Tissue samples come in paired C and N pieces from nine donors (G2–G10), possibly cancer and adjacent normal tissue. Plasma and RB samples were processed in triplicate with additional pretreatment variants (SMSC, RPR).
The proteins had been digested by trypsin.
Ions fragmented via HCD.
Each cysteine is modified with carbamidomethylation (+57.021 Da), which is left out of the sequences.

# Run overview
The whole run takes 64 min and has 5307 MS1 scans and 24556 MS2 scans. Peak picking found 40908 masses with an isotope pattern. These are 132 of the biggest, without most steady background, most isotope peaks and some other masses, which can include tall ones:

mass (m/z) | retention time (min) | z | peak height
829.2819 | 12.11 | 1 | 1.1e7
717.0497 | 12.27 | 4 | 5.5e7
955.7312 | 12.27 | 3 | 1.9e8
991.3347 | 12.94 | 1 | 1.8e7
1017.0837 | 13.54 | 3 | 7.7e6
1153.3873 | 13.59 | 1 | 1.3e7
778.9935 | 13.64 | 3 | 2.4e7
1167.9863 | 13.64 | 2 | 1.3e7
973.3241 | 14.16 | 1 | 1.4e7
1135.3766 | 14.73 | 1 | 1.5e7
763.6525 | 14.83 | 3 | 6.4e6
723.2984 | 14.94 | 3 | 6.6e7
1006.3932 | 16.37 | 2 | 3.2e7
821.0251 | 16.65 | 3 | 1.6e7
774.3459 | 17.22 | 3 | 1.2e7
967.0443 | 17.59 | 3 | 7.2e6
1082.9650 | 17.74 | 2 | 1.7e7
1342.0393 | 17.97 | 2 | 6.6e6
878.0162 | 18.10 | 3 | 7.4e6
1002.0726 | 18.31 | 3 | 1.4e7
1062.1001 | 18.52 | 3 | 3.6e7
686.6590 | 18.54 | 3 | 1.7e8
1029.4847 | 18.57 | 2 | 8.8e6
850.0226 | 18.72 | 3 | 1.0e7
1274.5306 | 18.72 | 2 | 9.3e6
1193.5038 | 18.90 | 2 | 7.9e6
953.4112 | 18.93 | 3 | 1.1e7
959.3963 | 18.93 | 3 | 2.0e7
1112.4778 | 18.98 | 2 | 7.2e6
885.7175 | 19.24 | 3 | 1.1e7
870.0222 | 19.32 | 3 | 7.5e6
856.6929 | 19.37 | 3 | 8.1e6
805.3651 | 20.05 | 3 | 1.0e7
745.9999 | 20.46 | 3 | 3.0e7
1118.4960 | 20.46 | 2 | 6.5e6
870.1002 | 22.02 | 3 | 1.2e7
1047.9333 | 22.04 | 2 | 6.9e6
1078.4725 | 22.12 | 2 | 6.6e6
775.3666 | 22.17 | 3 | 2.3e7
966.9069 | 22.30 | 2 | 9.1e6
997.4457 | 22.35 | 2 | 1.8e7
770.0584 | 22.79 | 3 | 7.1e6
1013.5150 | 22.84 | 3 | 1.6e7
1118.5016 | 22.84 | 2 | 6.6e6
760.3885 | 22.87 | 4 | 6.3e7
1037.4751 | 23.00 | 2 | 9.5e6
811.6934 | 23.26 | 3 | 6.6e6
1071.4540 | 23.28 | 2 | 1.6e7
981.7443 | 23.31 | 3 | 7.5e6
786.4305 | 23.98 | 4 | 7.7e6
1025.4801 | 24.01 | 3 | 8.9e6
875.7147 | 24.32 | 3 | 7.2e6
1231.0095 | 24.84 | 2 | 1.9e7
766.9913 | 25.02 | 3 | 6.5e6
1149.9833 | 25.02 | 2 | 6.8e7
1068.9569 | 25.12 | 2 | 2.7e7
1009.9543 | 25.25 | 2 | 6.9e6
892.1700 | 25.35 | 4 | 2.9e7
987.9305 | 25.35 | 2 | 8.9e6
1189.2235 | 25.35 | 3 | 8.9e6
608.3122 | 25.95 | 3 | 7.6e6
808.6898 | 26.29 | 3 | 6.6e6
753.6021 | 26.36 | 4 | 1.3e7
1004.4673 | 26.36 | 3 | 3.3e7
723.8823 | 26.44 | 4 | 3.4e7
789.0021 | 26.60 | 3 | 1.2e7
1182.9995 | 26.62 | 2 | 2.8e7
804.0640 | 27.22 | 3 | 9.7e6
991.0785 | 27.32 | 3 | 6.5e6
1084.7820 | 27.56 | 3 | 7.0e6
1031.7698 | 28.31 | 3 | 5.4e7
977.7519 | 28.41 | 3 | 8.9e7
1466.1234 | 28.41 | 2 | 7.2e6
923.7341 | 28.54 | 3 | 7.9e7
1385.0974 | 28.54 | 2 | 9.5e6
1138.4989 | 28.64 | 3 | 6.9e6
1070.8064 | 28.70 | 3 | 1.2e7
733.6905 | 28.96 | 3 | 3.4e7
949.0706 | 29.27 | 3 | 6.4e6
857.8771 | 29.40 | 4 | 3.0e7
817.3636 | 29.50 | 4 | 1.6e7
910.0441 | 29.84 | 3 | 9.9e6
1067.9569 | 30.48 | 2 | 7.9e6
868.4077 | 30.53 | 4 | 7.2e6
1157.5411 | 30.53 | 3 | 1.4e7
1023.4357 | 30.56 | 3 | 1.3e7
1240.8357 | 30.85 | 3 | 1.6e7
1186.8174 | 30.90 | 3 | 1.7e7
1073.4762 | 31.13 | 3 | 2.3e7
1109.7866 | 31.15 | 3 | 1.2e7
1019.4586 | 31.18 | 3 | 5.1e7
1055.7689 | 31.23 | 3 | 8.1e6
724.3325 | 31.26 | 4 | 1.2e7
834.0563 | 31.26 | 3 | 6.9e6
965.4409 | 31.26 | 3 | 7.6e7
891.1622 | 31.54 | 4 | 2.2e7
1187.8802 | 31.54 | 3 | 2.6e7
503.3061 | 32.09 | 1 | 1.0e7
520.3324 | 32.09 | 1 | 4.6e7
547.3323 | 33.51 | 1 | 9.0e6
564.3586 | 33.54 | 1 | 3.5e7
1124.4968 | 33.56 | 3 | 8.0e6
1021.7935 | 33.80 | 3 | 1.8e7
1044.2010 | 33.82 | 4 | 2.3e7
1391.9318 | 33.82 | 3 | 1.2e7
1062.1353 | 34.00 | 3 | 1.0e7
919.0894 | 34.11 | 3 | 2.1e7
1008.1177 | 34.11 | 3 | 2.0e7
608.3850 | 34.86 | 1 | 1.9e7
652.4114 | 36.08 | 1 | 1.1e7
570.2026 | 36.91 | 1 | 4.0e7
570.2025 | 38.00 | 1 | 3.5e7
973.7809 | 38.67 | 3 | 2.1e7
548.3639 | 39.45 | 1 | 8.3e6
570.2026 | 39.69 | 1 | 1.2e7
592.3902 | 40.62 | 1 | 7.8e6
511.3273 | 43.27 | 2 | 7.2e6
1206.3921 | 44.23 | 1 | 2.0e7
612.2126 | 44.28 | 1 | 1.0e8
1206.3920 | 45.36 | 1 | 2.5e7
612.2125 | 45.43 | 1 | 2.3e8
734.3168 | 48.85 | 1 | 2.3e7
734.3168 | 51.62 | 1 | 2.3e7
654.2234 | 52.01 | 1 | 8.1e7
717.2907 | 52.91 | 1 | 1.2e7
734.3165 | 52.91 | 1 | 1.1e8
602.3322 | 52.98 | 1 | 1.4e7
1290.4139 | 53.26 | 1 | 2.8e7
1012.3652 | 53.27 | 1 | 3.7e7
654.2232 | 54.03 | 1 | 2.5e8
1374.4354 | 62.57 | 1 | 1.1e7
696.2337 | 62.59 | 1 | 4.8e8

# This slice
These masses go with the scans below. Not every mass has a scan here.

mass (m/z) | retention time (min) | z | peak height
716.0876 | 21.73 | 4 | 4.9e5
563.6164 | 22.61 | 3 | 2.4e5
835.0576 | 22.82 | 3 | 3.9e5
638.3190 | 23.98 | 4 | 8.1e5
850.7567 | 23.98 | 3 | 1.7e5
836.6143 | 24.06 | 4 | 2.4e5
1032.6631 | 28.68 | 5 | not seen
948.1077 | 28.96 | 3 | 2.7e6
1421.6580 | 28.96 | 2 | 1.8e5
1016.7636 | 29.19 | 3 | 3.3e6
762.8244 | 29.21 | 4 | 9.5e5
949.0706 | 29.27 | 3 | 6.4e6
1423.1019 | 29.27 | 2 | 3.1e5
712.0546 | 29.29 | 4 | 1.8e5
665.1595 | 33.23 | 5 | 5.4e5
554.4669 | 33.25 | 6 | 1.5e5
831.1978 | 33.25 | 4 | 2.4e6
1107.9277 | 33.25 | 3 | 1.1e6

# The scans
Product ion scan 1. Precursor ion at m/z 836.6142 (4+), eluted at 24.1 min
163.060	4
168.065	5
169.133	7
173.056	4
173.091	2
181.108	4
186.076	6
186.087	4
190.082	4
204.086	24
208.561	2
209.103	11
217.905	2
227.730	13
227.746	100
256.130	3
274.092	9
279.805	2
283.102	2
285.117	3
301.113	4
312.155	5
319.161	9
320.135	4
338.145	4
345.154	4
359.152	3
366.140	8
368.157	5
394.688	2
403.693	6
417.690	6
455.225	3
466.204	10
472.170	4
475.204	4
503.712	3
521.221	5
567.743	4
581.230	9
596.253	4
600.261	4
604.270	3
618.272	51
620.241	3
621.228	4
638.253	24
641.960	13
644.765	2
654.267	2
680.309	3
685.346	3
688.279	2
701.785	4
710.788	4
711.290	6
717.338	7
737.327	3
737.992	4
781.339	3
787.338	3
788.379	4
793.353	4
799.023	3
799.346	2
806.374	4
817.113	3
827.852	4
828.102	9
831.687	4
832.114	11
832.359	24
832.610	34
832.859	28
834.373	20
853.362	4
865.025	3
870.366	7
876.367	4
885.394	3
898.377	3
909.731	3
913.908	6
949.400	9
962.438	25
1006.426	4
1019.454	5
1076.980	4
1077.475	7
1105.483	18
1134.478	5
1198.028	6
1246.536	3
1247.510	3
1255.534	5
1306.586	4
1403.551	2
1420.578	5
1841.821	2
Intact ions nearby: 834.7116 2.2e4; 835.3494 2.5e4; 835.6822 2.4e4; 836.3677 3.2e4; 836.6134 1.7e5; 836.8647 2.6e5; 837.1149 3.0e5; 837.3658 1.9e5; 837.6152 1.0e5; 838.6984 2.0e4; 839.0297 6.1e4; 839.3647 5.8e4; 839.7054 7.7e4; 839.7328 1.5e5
Annotation: 319.161 -> y3, 521.221 -> y5, 618.272 -> y6, 717.338 -> y7, 788.379 -> y8, 394.688 -> y8^2, 885.394 -> y18^2, 913.908 -> y19^2, 962.438 -> y20^2, 641.960 -> y20^3, 1019.454 -> y21^2, 1076.980 -> y22^2, 1105.483 -> y23^2, 737.327 -> y23^3, 1198.028 -> y25^2, 799.023 -> y25^3, 1255.534 -> y26^2, 209.103 -> b2, 338.145 -> b3, 466.204 -> b4, 581.230 -> b5, 638.253 -> b6, 368.157 -> b7^2, 834.373 -> b8, 417.690 -> b8^2, 949.400 -> b9, 475.204 -> b9^2, 1006.426 -> b10, 503.712 -> b10^2, 1134.478 -> b11, 567.743 -> b11^2, 596.253 -> b12^2, 1420.578 -> b14, 710.788 -> b14^2, 876.367 -> b27^3, 600.261 -> y6-H2O, 1246.536 -> y26-H2O^2, 320.135 -> b3-H2O, 620.241 -> b6-H2O, 621.228 -> b6-NH3, 359.152 -> b7-H2O^2, 644.765 -> b13-H2O^2, 1403.551 -> b14-NH3, 701.785 -> b14-H2O^2, 181.108 -> a2, 806.374 -> a8, 832.114 -> precursor-H2O^4, 832.359 -> precursor-NH3^4, 173.056 -> int. N[Deamidated]G, 173.091 -> int. TA, 186.087 -> int. GQ, 256.130 -> int. PGT, 301.113 -> int. QN[Deamidated]G, 312.155 -> int. PVD, 455.225 -> int. PGTQA, 472.170 -> int. PSDGD, 711.290 -> b14^2 13C, 832.610 -> precursor-NH3^4 13C, 832.859 -> precursor-NH3^4 13C2, 1077.475 -> y22^2 13C
Top hit: HAEQN[Deamidated]GPVDGQGDNPGTQAAEHGADTAVPSDGDK (firm)

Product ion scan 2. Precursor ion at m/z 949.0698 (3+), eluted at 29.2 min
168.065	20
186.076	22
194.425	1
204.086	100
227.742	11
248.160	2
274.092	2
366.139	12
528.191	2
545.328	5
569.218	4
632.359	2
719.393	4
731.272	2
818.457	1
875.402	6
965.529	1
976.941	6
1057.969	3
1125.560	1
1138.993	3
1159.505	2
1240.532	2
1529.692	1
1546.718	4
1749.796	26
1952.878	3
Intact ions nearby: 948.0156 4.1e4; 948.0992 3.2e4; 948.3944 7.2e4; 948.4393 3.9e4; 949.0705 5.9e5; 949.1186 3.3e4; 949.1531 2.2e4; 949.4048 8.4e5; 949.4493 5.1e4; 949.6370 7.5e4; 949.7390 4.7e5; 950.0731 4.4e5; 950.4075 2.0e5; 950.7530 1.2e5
Annotation: 248.160 -> y2, 545.328 -> y5, 632.359 -> y6, 719.393 -> y7, 818.457 -> y8, 965.529 -> y9, 1125.560 -> y10, 168.065 -> HexNAc-2H2O, 186.076 -> HexNAc-H2O, 204.086 -> HexNAc, 366.139 -> HexHexNAc, 528.191 -> Hex2HexNAc, 875.402 -> Y1^2, 976.941 -> Y2^2, 1057.969 -> Y3^2, 1138.993 -> Y4^2, 1546.718 -> Y0, 1749.796 -> Y1, 1952.878 -> Y2
Top hit: GN[Glycan:HexNAc4Hex3]YSCFVSSPSITK (good)

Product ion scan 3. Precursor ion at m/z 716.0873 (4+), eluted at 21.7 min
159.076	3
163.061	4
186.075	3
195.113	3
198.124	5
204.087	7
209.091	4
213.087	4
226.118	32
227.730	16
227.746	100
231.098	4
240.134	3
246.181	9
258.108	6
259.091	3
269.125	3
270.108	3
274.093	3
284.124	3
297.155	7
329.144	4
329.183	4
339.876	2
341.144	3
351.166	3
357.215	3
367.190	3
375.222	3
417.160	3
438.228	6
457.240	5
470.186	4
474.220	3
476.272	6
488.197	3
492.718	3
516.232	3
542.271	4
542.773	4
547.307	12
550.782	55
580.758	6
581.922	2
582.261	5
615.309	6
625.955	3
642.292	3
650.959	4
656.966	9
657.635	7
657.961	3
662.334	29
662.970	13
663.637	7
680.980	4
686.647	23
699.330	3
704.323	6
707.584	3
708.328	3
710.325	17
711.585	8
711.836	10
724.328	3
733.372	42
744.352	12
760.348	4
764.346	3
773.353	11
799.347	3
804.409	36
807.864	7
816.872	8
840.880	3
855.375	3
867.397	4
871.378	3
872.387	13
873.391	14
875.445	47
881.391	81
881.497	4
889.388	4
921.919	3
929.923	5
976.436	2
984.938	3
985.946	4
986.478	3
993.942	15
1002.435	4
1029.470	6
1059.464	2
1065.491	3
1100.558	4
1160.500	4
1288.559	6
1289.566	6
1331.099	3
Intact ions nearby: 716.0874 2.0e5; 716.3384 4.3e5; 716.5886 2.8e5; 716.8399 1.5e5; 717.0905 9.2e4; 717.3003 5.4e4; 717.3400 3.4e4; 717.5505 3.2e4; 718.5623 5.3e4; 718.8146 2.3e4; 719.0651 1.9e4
Annotation: 246.181 -> y2, 375.222 -> y3, 476.272 -> y4, 547.307 -> y5, 662.334 -> y6, 733.372 -> y7, 367.190 -> y7^2, 804.409 -> y8, 875.445 -> y9, 438.228 -> y9^2, 1100.558 -> y11, 550.782 -> y11^2, 329.183 -> b3, 457.240 -> b5, 615.309 -> b7, 744.352 -> b8, 873.391 -> b9, 1002.435 -> b10, 1059.464 -> b11, 1160.500 -> b12, 580.758 -> b12^2, 1288.559 -> b13, 773.353 -> b15^2, 816.872 -> b16^2, 881.391 -> b17^2, 929.923 -> b18^2, 993.942 -> b19^2, 662.970 -> b19^3, 1029.470 -> b20^2, 686.647 -> b20^3, 710.325 -> b21^3, 357.215 -> y3-H2O, 986.478 -> y10-NH3, 542.271 -> y11-NH3^2, 855.375 -> b9-H2O, 492.718 -> b10-H2O^2, 764.346 -> b15-H2O^2, 807.864 -> b16-H2O^2, 872.387 -> b17-H2O^2, 984.938 -> b19-H2O^2, 711.585 -> precursor-H2O^4, 711.836 -> precursor-NH3^4, 159.076 -> int. GT, 198.124 -> int. PQ-CO, 213.087 -> int. TE-H2O, 226.118 -> int. PQ, 231.098 -> int. TE, 258.108 -> int. AEG, 259.091 -> int. EE, 297.155 -> int. PQA, 329.144 -> int. AEGA, 417.160 -> int. GTEE, 474.220 -> int. KESE, 542.773 -> y11-NH3^2 13C, 1289.566 -> b13 13C
Top hit: KAEGAGTEEEGTQKESEPQAAADATEVK (firm)

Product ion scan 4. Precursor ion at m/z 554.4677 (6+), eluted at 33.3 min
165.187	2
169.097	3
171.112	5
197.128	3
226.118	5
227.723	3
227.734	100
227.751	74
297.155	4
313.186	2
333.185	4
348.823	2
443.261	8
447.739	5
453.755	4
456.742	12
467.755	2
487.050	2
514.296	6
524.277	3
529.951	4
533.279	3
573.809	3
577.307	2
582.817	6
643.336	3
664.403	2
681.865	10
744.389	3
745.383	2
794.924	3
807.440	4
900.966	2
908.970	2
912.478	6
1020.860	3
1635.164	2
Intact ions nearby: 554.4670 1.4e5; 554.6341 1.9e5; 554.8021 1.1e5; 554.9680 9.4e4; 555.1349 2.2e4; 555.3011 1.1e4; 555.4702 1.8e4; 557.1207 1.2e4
Annotation: 443.261 -> y4, 514.296 -> y5, 643.336 -> y6, 744.389 -> y7, 912.478 -> y9, 456.742 -> y9^2, 577.307 -> y12^2, 197.128 -> b2, 582.817 -> b12^2, 681.865 -> b14^2, 908.970 -> b20^2, 447.739 -> y9-H2O^2, 573.809 -> b12-H2O^2, 226.118 -> int. PAG, 297.155 -> int. APQ, 313.186 -> int. SKP
Top hit: VPATSKPSPTPTPTPAGAASPLAAVAAPATEAPQAK (good)

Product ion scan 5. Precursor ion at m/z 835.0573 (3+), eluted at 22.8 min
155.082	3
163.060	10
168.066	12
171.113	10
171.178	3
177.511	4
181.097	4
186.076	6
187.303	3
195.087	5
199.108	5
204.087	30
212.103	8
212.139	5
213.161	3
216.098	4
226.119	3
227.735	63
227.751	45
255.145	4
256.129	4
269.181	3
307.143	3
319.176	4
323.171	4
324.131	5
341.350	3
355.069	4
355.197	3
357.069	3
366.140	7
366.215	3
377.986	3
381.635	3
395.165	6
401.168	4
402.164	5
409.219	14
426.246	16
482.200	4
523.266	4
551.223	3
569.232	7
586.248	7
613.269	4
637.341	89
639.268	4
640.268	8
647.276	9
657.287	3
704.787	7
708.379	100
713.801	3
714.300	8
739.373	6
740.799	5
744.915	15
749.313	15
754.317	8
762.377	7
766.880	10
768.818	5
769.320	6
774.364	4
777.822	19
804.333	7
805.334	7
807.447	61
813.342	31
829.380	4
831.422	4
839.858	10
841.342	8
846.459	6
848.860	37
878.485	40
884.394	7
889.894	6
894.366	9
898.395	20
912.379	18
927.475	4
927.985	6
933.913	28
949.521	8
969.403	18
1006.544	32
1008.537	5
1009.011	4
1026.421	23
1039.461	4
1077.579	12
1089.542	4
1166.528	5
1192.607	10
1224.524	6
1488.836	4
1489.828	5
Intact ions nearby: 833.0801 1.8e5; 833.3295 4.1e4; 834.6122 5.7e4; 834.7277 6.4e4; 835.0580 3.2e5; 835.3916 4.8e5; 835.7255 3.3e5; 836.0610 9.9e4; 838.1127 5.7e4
Annotation: 426.246 -> y4, 637.341 -> y6, 319.176 -> y6^2, 708.379 -> y7, 807.447 -> y8, 878.485 -> y9, 949.521 -> y10, 1006.544 -> y11, 1077.579 -> y12, 1192.607 -> y13, 739.373 -> y16^2, 195.087 -> b2, 324.131 -> b3, 395.165 -> b4, 482.200 -> b5, 569.232 -> b6, 640.268 -> b7, 754.317 -> b8, 841.342 -> b9, 912.379 -> b10, 969.403 -> b11, 1026.421 -> b12, 1224.524 -> b14, 713.801 -> b16^2, 749.313 -> b17^2, 777.822 -> b18^2, 813.342 -> b19^2, 848.860 -> b20^2, 898.395 -> b21^2, 933.913 -> b22^2, 1039.461 -> b24^2, 255.145 -> y2-NH3, 409.219 -> y4-NH3, 523.266 -> y5-NH3, 551.223 -> b6-H2O, 894.366 -> b10-H2O, 647.276 -> b15-H2O^2, 704.787 -> b16-H2O^2, 740.799 -> b17-NH3^2, 768.818 -> b18-H2O^2, 804.333 -> b19-H2O^2, 839.858 -> b20-H2O^2, 829.380 -> precursor-NH3^3, 155.082 -> int. GP, 171.113 -> int. AV, 181.097 -> int. PT-H2O, 199.108 -> int. PT, 212.103 -> int. PN, 216.098 -> int. SAG, 256.129 -> int. GPT, 401.168 -> int. PTSD, 769.320 -> b18-H2O^2 13C
Top hit: HGEASSANSAGGPTSDAGAAVAPNPGPR (firm)

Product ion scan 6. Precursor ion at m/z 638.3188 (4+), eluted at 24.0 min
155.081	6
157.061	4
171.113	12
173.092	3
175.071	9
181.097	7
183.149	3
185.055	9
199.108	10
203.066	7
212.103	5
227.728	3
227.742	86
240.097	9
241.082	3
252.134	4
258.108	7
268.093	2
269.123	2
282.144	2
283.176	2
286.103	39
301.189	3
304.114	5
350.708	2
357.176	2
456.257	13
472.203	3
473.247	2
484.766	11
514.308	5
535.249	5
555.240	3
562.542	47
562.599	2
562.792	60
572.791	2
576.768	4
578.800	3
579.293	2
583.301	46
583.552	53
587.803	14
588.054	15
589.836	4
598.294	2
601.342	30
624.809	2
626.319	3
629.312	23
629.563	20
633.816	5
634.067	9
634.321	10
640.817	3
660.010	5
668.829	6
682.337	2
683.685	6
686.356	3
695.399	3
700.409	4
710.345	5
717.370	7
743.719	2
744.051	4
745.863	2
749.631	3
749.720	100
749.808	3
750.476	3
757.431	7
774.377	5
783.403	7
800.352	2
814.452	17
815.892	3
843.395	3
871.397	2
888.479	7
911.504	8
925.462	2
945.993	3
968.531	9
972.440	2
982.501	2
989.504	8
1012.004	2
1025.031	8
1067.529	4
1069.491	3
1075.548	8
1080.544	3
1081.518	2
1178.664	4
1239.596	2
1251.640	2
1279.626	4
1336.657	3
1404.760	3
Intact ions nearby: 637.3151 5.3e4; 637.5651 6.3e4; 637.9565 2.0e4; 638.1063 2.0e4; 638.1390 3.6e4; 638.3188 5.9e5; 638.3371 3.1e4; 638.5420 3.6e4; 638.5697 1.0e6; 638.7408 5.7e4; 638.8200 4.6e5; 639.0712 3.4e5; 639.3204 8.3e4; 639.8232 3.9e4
Annotation: 301.189 -> y3, 514.308 -> y5, 601.342 -> y6, 700.409 -> y7, 350.708 -> y7^2, 757.431 -> y8, 814.452 -> y9, 911.504 -> y10, 456.257 -> y10^2, 968.531 -> y11, 484.766 -> y11^2, 1178.664 -> y13, 589.836 -> y13^2, 1404.760 -> y15, 888.479 -> y18^2, 945.993 -> y19^2, 989.504 -> y20^2, 660.010 -> y20^3, 1025.031 -> y21^2, 683.685 -> y21^3, 1075.548 -> y22^2, 717.370 -> y22^3, 749.720 -> y23^3, 562.542 -> y23^4, 783.403 -> y24^3, 587.803 -> y24^4, 203.066 -> b2, 304.114 -> b3, 283.176 -> y3-H2O, 185.055 -> b2-H2O, 286.103 -> b3-H2O, 555.240 -> b6-H2O, 175.071 -> a2, 633.816 -> precursor-H2O^4, 634.067 -> precursor-NH3^4, 212.103 -> int. GPG, 269.123 -> int. GPGG, 357.176 -> int. PTAS, 472.203 -> int. PTASD, 562.792 -> y23^4 13C, 588.054 -> y24^4 13C, 634.321 -> precursor-NH3^4 13C
Top hit: DSTPTASDSQRPEPLGPGGVSGRPGK (firm)

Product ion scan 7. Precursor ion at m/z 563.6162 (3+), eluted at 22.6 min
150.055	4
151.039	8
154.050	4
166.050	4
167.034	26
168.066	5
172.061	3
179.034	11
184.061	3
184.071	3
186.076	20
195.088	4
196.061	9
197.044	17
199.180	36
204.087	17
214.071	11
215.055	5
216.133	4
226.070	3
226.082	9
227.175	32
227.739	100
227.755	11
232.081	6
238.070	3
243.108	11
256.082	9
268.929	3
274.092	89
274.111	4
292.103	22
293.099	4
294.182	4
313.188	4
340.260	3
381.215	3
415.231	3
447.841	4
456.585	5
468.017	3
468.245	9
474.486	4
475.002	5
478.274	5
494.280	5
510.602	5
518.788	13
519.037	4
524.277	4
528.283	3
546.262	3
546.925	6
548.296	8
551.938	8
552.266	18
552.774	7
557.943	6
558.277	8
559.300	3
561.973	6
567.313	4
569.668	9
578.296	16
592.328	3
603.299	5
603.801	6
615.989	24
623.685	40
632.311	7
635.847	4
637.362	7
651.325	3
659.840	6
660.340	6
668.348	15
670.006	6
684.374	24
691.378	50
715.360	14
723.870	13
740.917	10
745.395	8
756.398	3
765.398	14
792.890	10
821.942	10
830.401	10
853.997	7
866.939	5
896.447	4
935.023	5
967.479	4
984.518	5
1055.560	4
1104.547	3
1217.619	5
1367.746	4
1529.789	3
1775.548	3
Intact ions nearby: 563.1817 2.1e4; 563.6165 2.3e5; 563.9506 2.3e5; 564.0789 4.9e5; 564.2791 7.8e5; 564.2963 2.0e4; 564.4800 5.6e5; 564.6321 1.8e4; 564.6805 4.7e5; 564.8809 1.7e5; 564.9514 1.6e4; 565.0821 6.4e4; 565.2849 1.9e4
Annotation: 294.182 -> y2, 381.215 -> y3, 468.245 -> y4, 567.313 -> y5, 896.447 -> y8, 967.479 -> y9, 1104.547 -> y10, 552.774 -> y10^2, 603.299 -> y11^2, 659.840 -> y12^2, 723.870 -> y13^2, 243.108 -> b2, 715.360 -> y13-NH3^2, 226.082 -> b2-NH3, 557.943 -> precursor-NH3^3, 558.277 -> precursor-NH3^3 13C, 603.801 -> y11^2 13C, 660.340 -> y12^2 13C
Top hit: NQQITHANNTVSSFK (good)

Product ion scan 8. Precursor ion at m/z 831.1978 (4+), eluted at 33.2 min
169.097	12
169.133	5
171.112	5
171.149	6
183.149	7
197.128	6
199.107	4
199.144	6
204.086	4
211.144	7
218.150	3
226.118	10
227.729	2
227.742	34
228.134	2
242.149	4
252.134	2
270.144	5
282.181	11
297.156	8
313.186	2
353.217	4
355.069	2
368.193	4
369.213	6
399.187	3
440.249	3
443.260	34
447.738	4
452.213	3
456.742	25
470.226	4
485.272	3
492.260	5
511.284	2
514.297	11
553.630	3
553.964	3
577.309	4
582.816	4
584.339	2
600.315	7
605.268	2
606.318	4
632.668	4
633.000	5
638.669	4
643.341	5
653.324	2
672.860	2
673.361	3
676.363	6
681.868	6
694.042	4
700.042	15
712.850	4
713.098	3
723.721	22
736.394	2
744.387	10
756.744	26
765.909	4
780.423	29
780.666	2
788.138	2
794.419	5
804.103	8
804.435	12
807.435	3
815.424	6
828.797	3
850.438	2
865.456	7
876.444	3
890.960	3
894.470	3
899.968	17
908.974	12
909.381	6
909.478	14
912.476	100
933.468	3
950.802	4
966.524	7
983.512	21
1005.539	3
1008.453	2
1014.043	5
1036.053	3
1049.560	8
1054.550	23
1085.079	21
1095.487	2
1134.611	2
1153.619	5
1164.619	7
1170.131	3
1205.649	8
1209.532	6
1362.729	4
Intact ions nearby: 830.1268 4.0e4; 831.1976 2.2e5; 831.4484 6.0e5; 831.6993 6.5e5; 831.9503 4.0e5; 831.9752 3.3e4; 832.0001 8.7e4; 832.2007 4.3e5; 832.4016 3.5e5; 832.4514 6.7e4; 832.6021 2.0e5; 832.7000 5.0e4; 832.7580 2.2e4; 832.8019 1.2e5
Same neutral mass as scan 4, in a different charge state and at about the same time. Recurring here: that scan's b20^2, y4, y5, y6, y7, y9, y9^2 and y12^2.
Annotation: 218.150 -> y2, 443.260 -> y4, 514.297 -> y5, 643.341 -> y6, 744.387 -> y7, 815.424 -> y8, 912.476 -> y9, 456.742 -> y9^2, 983.512 -> y10, 492.260 -> y10^2, 1054.550 -> y11, 1153.619 -> y12, 577.309 -> y12^2, 197.128 -> b2, 369.213 -> b4, 584.339 -> b6, 966.524 -> b10, 1164.619 -> b12, 582.816 -> b12^2, 1362.729 -> b14, 681.868 -> b14^2, 765.909 -> b16^2, 794.419 -> b17^2, 865.456 -> b19^2, 908.974 -> b20^2, 1014.043 -> b22^2, 1049.560 -> b23^2, 1085.079 -> b24^2, 1134.611 -> b25^2, 1170.131 -> b26^2, 1205.649 -> b27^2, 894.470 -> y9-H2O, 447.738 -> y9-H2O^2, 672.860 -> b14-H2O^2, 899.968 -> b20-H2O^2, 169.133 -> a2, 169.097 -> int. PA, 171.112 -> int. AV, 183.149 -> int. PL-CO, 199.107 -> int. PT, 211.144 -> int. PL, 226.118 -> int. PQ, 242.149 -> int. AAV, 252.134 -> int. PAT-H2O, 270.144 -> int. PAT, 282.181 -> int. PLA, 297.156 -> int. APQ, 313.186 -> int. SKP, 353.217 -> int. PLAA, 368.193 -> int. APQA, 399.187 -> int. PATE, 470.226 -> int. PATEA, 485.272 -> int. PATSK, 673.361 -> b14-H2O^2 13C, 909.478 -> b20^2 13C
Top hit: VPATSKPSPTPTPTPAGAASPLAAVAAPATEAPQAK (firm)
Likely co-fragmented peptide: VVLNPVNAGQPLHASSHQLVDNPGCNEVNSVNCNTSWK/5 at m/z 832.00, with 199.144 -> b2, 909.381 -> y7, 1008.453 -> y8, 1095.487 -> y9, 1209.532 -> y10

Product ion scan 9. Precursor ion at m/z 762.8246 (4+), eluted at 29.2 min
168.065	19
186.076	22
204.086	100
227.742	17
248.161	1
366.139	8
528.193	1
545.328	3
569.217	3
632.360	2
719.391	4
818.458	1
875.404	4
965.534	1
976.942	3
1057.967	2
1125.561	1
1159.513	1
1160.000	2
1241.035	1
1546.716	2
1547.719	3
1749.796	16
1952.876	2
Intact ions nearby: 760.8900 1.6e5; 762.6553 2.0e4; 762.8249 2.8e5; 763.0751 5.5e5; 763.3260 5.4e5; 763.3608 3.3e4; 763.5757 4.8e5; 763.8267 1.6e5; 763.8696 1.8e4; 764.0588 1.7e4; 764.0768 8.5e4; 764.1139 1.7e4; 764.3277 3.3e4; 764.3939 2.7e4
Annotation: 248.161 -> y2, 545.328 -> y5, 632.360 -> y6, 719.391 -> y7, 818.458 -> y8, 965.534 -> y9, 1125.561 -> y10, 168.065 -> HexNAc-2H2O, 186.076 -> HexNAc-H2O, 204.086 -> HexNAc, 366.139 -> HexHexNAc, 528.193 -> Hex2HexNAc, 875.404 -> Y1^2, 976.942 -> Y2^2, 1057.967 -> Y3^2, 1546.716 -> Y0, 1749.796 -> Y1, 1952.876 -> Y2, 1547.719 -> Y0 13C
Top hit: GN[Glycan:HexNAc5Hex3]YSCFVSSPSITK (good)

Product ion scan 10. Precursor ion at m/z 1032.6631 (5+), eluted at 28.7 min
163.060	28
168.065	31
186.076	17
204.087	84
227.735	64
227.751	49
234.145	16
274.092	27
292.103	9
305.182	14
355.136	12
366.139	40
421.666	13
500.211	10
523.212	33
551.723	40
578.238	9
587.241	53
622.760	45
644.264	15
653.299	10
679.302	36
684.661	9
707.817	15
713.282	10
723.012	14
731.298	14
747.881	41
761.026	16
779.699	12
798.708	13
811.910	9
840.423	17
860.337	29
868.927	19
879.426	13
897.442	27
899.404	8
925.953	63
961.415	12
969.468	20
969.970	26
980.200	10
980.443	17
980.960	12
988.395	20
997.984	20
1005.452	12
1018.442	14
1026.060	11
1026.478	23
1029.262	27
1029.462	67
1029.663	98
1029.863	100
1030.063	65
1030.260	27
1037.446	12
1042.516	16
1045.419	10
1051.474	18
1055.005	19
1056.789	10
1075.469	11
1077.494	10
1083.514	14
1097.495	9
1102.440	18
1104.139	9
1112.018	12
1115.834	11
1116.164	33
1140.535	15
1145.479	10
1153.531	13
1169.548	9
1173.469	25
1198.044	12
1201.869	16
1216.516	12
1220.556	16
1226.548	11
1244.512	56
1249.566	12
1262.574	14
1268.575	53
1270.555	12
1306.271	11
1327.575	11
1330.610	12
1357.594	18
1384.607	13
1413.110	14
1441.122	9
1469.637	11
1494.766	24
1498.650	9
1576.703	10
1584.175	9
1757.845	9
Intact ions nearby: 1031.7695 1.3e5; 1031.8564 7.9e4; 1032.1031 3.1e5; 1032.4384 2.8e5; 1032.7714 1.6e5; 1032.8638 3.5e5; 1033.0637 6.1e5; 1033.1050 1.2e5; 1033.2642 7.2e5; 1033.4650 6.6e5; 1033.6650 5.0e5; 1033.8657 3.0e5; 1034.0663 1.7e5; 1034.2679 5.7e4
Annotation: no ion series assigned
Top hit: unassigned

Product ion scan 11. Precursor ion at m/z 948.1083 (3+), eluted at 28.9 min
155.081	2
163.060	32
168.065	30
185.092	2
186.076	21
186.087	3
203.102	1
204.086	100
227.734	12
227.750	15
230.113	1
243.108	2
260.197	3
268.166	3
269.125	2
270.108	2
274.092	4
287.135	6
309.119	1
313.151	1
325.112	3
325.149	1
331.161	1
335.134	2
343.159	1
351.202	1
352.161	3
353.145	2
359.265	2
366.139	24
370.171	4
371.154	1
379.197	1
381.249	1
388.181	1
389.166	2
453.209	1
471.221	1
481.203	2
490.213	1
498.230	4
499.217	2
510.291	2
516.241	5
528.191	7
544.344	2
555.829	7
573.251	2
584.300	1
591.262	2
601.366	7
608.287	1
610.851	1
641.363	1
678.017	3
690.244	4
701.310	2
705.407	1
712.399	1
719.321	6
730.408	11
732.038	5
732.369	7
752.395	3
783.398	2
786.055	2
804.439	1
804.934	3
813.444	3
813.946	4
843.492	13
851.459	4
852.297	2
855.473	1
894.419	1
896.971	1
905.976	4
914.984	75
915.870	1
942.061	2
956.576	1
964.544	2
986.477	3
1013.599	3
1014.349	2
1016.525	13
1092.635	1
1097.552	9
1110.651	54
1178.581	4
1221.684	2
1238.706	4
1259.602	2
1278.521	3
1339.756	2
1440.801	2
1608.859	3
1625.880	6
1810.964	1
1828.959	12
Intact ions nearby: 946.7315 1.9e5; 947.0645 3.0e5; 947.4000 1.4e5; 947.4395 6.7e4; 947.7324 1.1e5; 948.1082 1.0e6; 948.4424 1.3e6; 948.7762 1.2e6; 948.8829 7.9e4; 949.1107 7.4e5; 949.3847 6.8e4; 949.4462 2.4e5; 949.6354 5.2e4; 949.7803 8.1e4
Annotation: 260.197 -> y2, 359.265 -> y3, 544.344 -> y5, 601.366 -> y6, 730.408 -> y7, 843.492 -> y8, 956.576 -> y9, 1013.599 -> y10, 1110.651 -> y11, 555.829 -> y11^2, 1238.706 -> y12, 1339.756 -> y13, 1440.801 -> y14, 186.087 -> b2, 287.135 -> b3, 388.181 -> b4, 516.241 -> b5, 783.398 -> b8, 712.399 -> y7-H2O, 1092.635 -> y11-H2O, 1221.684 -> y12-NH3, 610.851 -> y12-H2O^2, 269.125 -> b3-H2O, 270.108 -> b3-NH3, 370.171 -> b4-H2O, 371.154 -> b4-NH3, 498.230 -> b5-H2O, 499.217 -> b5-NH3, 168.065 -> HexNAc-2H2O, 186.076 -> HexNAc-H2O, 204.086 -> HexNAc, 366.139 -> HexHexNAc, 528.191 -> Hex2HexNAc, 678.017 -> Y2^3, 732.038 -> Y3^3, 786.055 -> Y4^3, 813.444 -> Y0^2, 914.984 -> Y1^2, 1016.525 -> Y2^2, 1097.552 -> Y3^2, 1178.581 -> Y4^2, 1259.602 -> Y5^2, 1625.880 -> Y0, 1828.959 -> Y1, 155.081 -> int. PG, 185.092 -> int. TT-H2O, 203.102 -> int. TT, 230.113 -> int. TQ, 243.108 -> int. GGQ, 268.166 -> int. PGI, 313.151 -> int. TTQ-H2O, 331.161 -> int. TTQ, 381.249 -> int. PGII, 510.291 -> int. PGIIE, 732.369 -> Y3^3 13C, 813.946 -> Y0^2 13C
Top hit: AN[Glycan:HexNAc2Hex5]TTQPGIIEGGQVLK (good)

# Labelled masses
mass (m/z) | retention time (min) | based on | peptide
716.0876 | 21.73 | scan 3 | KAEGAGTEEEGTQKESEPQAAADATEVK
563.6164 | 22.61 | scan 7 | NQQITHANNTVSSFK
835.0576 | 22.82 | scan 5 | HGEASSANSAGGPTSDAGAAVAPNPGPR
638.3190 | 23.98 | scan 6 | DSTPTASDSQRPEPLGPGGVSGRPGK
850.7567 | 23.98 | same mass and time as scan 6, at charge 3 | DSTPTASDSQRPEPLGPGGVSGRPGK
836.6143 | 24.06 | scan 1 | HAEQN[Deamidated]GPVDGQGDNPGTQAAEHGADTAVPSDGDK
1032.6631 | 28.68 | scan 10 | not assigned
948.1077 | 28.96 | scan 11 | AN[Glycan:HexNAc2Hex5]TTQPGIIEGGQVLK
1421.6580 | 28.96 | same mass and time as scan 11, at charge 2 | AN[Glycan:HexNAc2Hex5]TTQPGIIEGGQVLK
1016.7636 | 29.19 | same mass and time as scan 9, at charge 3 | GN[Glycan:HexNAc5Hex3]YSCFVSSPSITK
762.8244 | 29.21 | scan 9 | GN[Glycan:HexNAc5Hex3]YSCFVSSPSITK
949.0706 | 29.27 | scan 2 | GN[Glycan:HexNAc4Hex3]YSCFVSSPSITK
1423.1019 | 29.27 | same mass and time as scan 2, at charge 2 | GN[Glycan:HexNAc4Hex3]YSCFVSSPSITK
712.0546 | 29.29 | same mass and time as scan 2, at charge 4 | GN[Glycan:HexNAc4Hex3]YSCFVSSPSITK
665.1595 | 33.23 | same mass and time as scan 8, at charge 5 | VPATSKPSPTPTPTPAGAASPLAAVAAPATEAPQAK
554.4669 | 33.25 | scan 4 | VPATSKPSPTPTPTPAGAASPLAAVAAPATEAPQAK
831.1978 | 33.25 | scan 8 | VPATSKPSPTPTPTPAGAASPLAAVAAPATEAPQAK
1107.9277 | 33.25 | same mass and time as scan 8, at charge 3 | VPATSKPSPTPTPTPAGAASPLAAVAAPATEAPQAK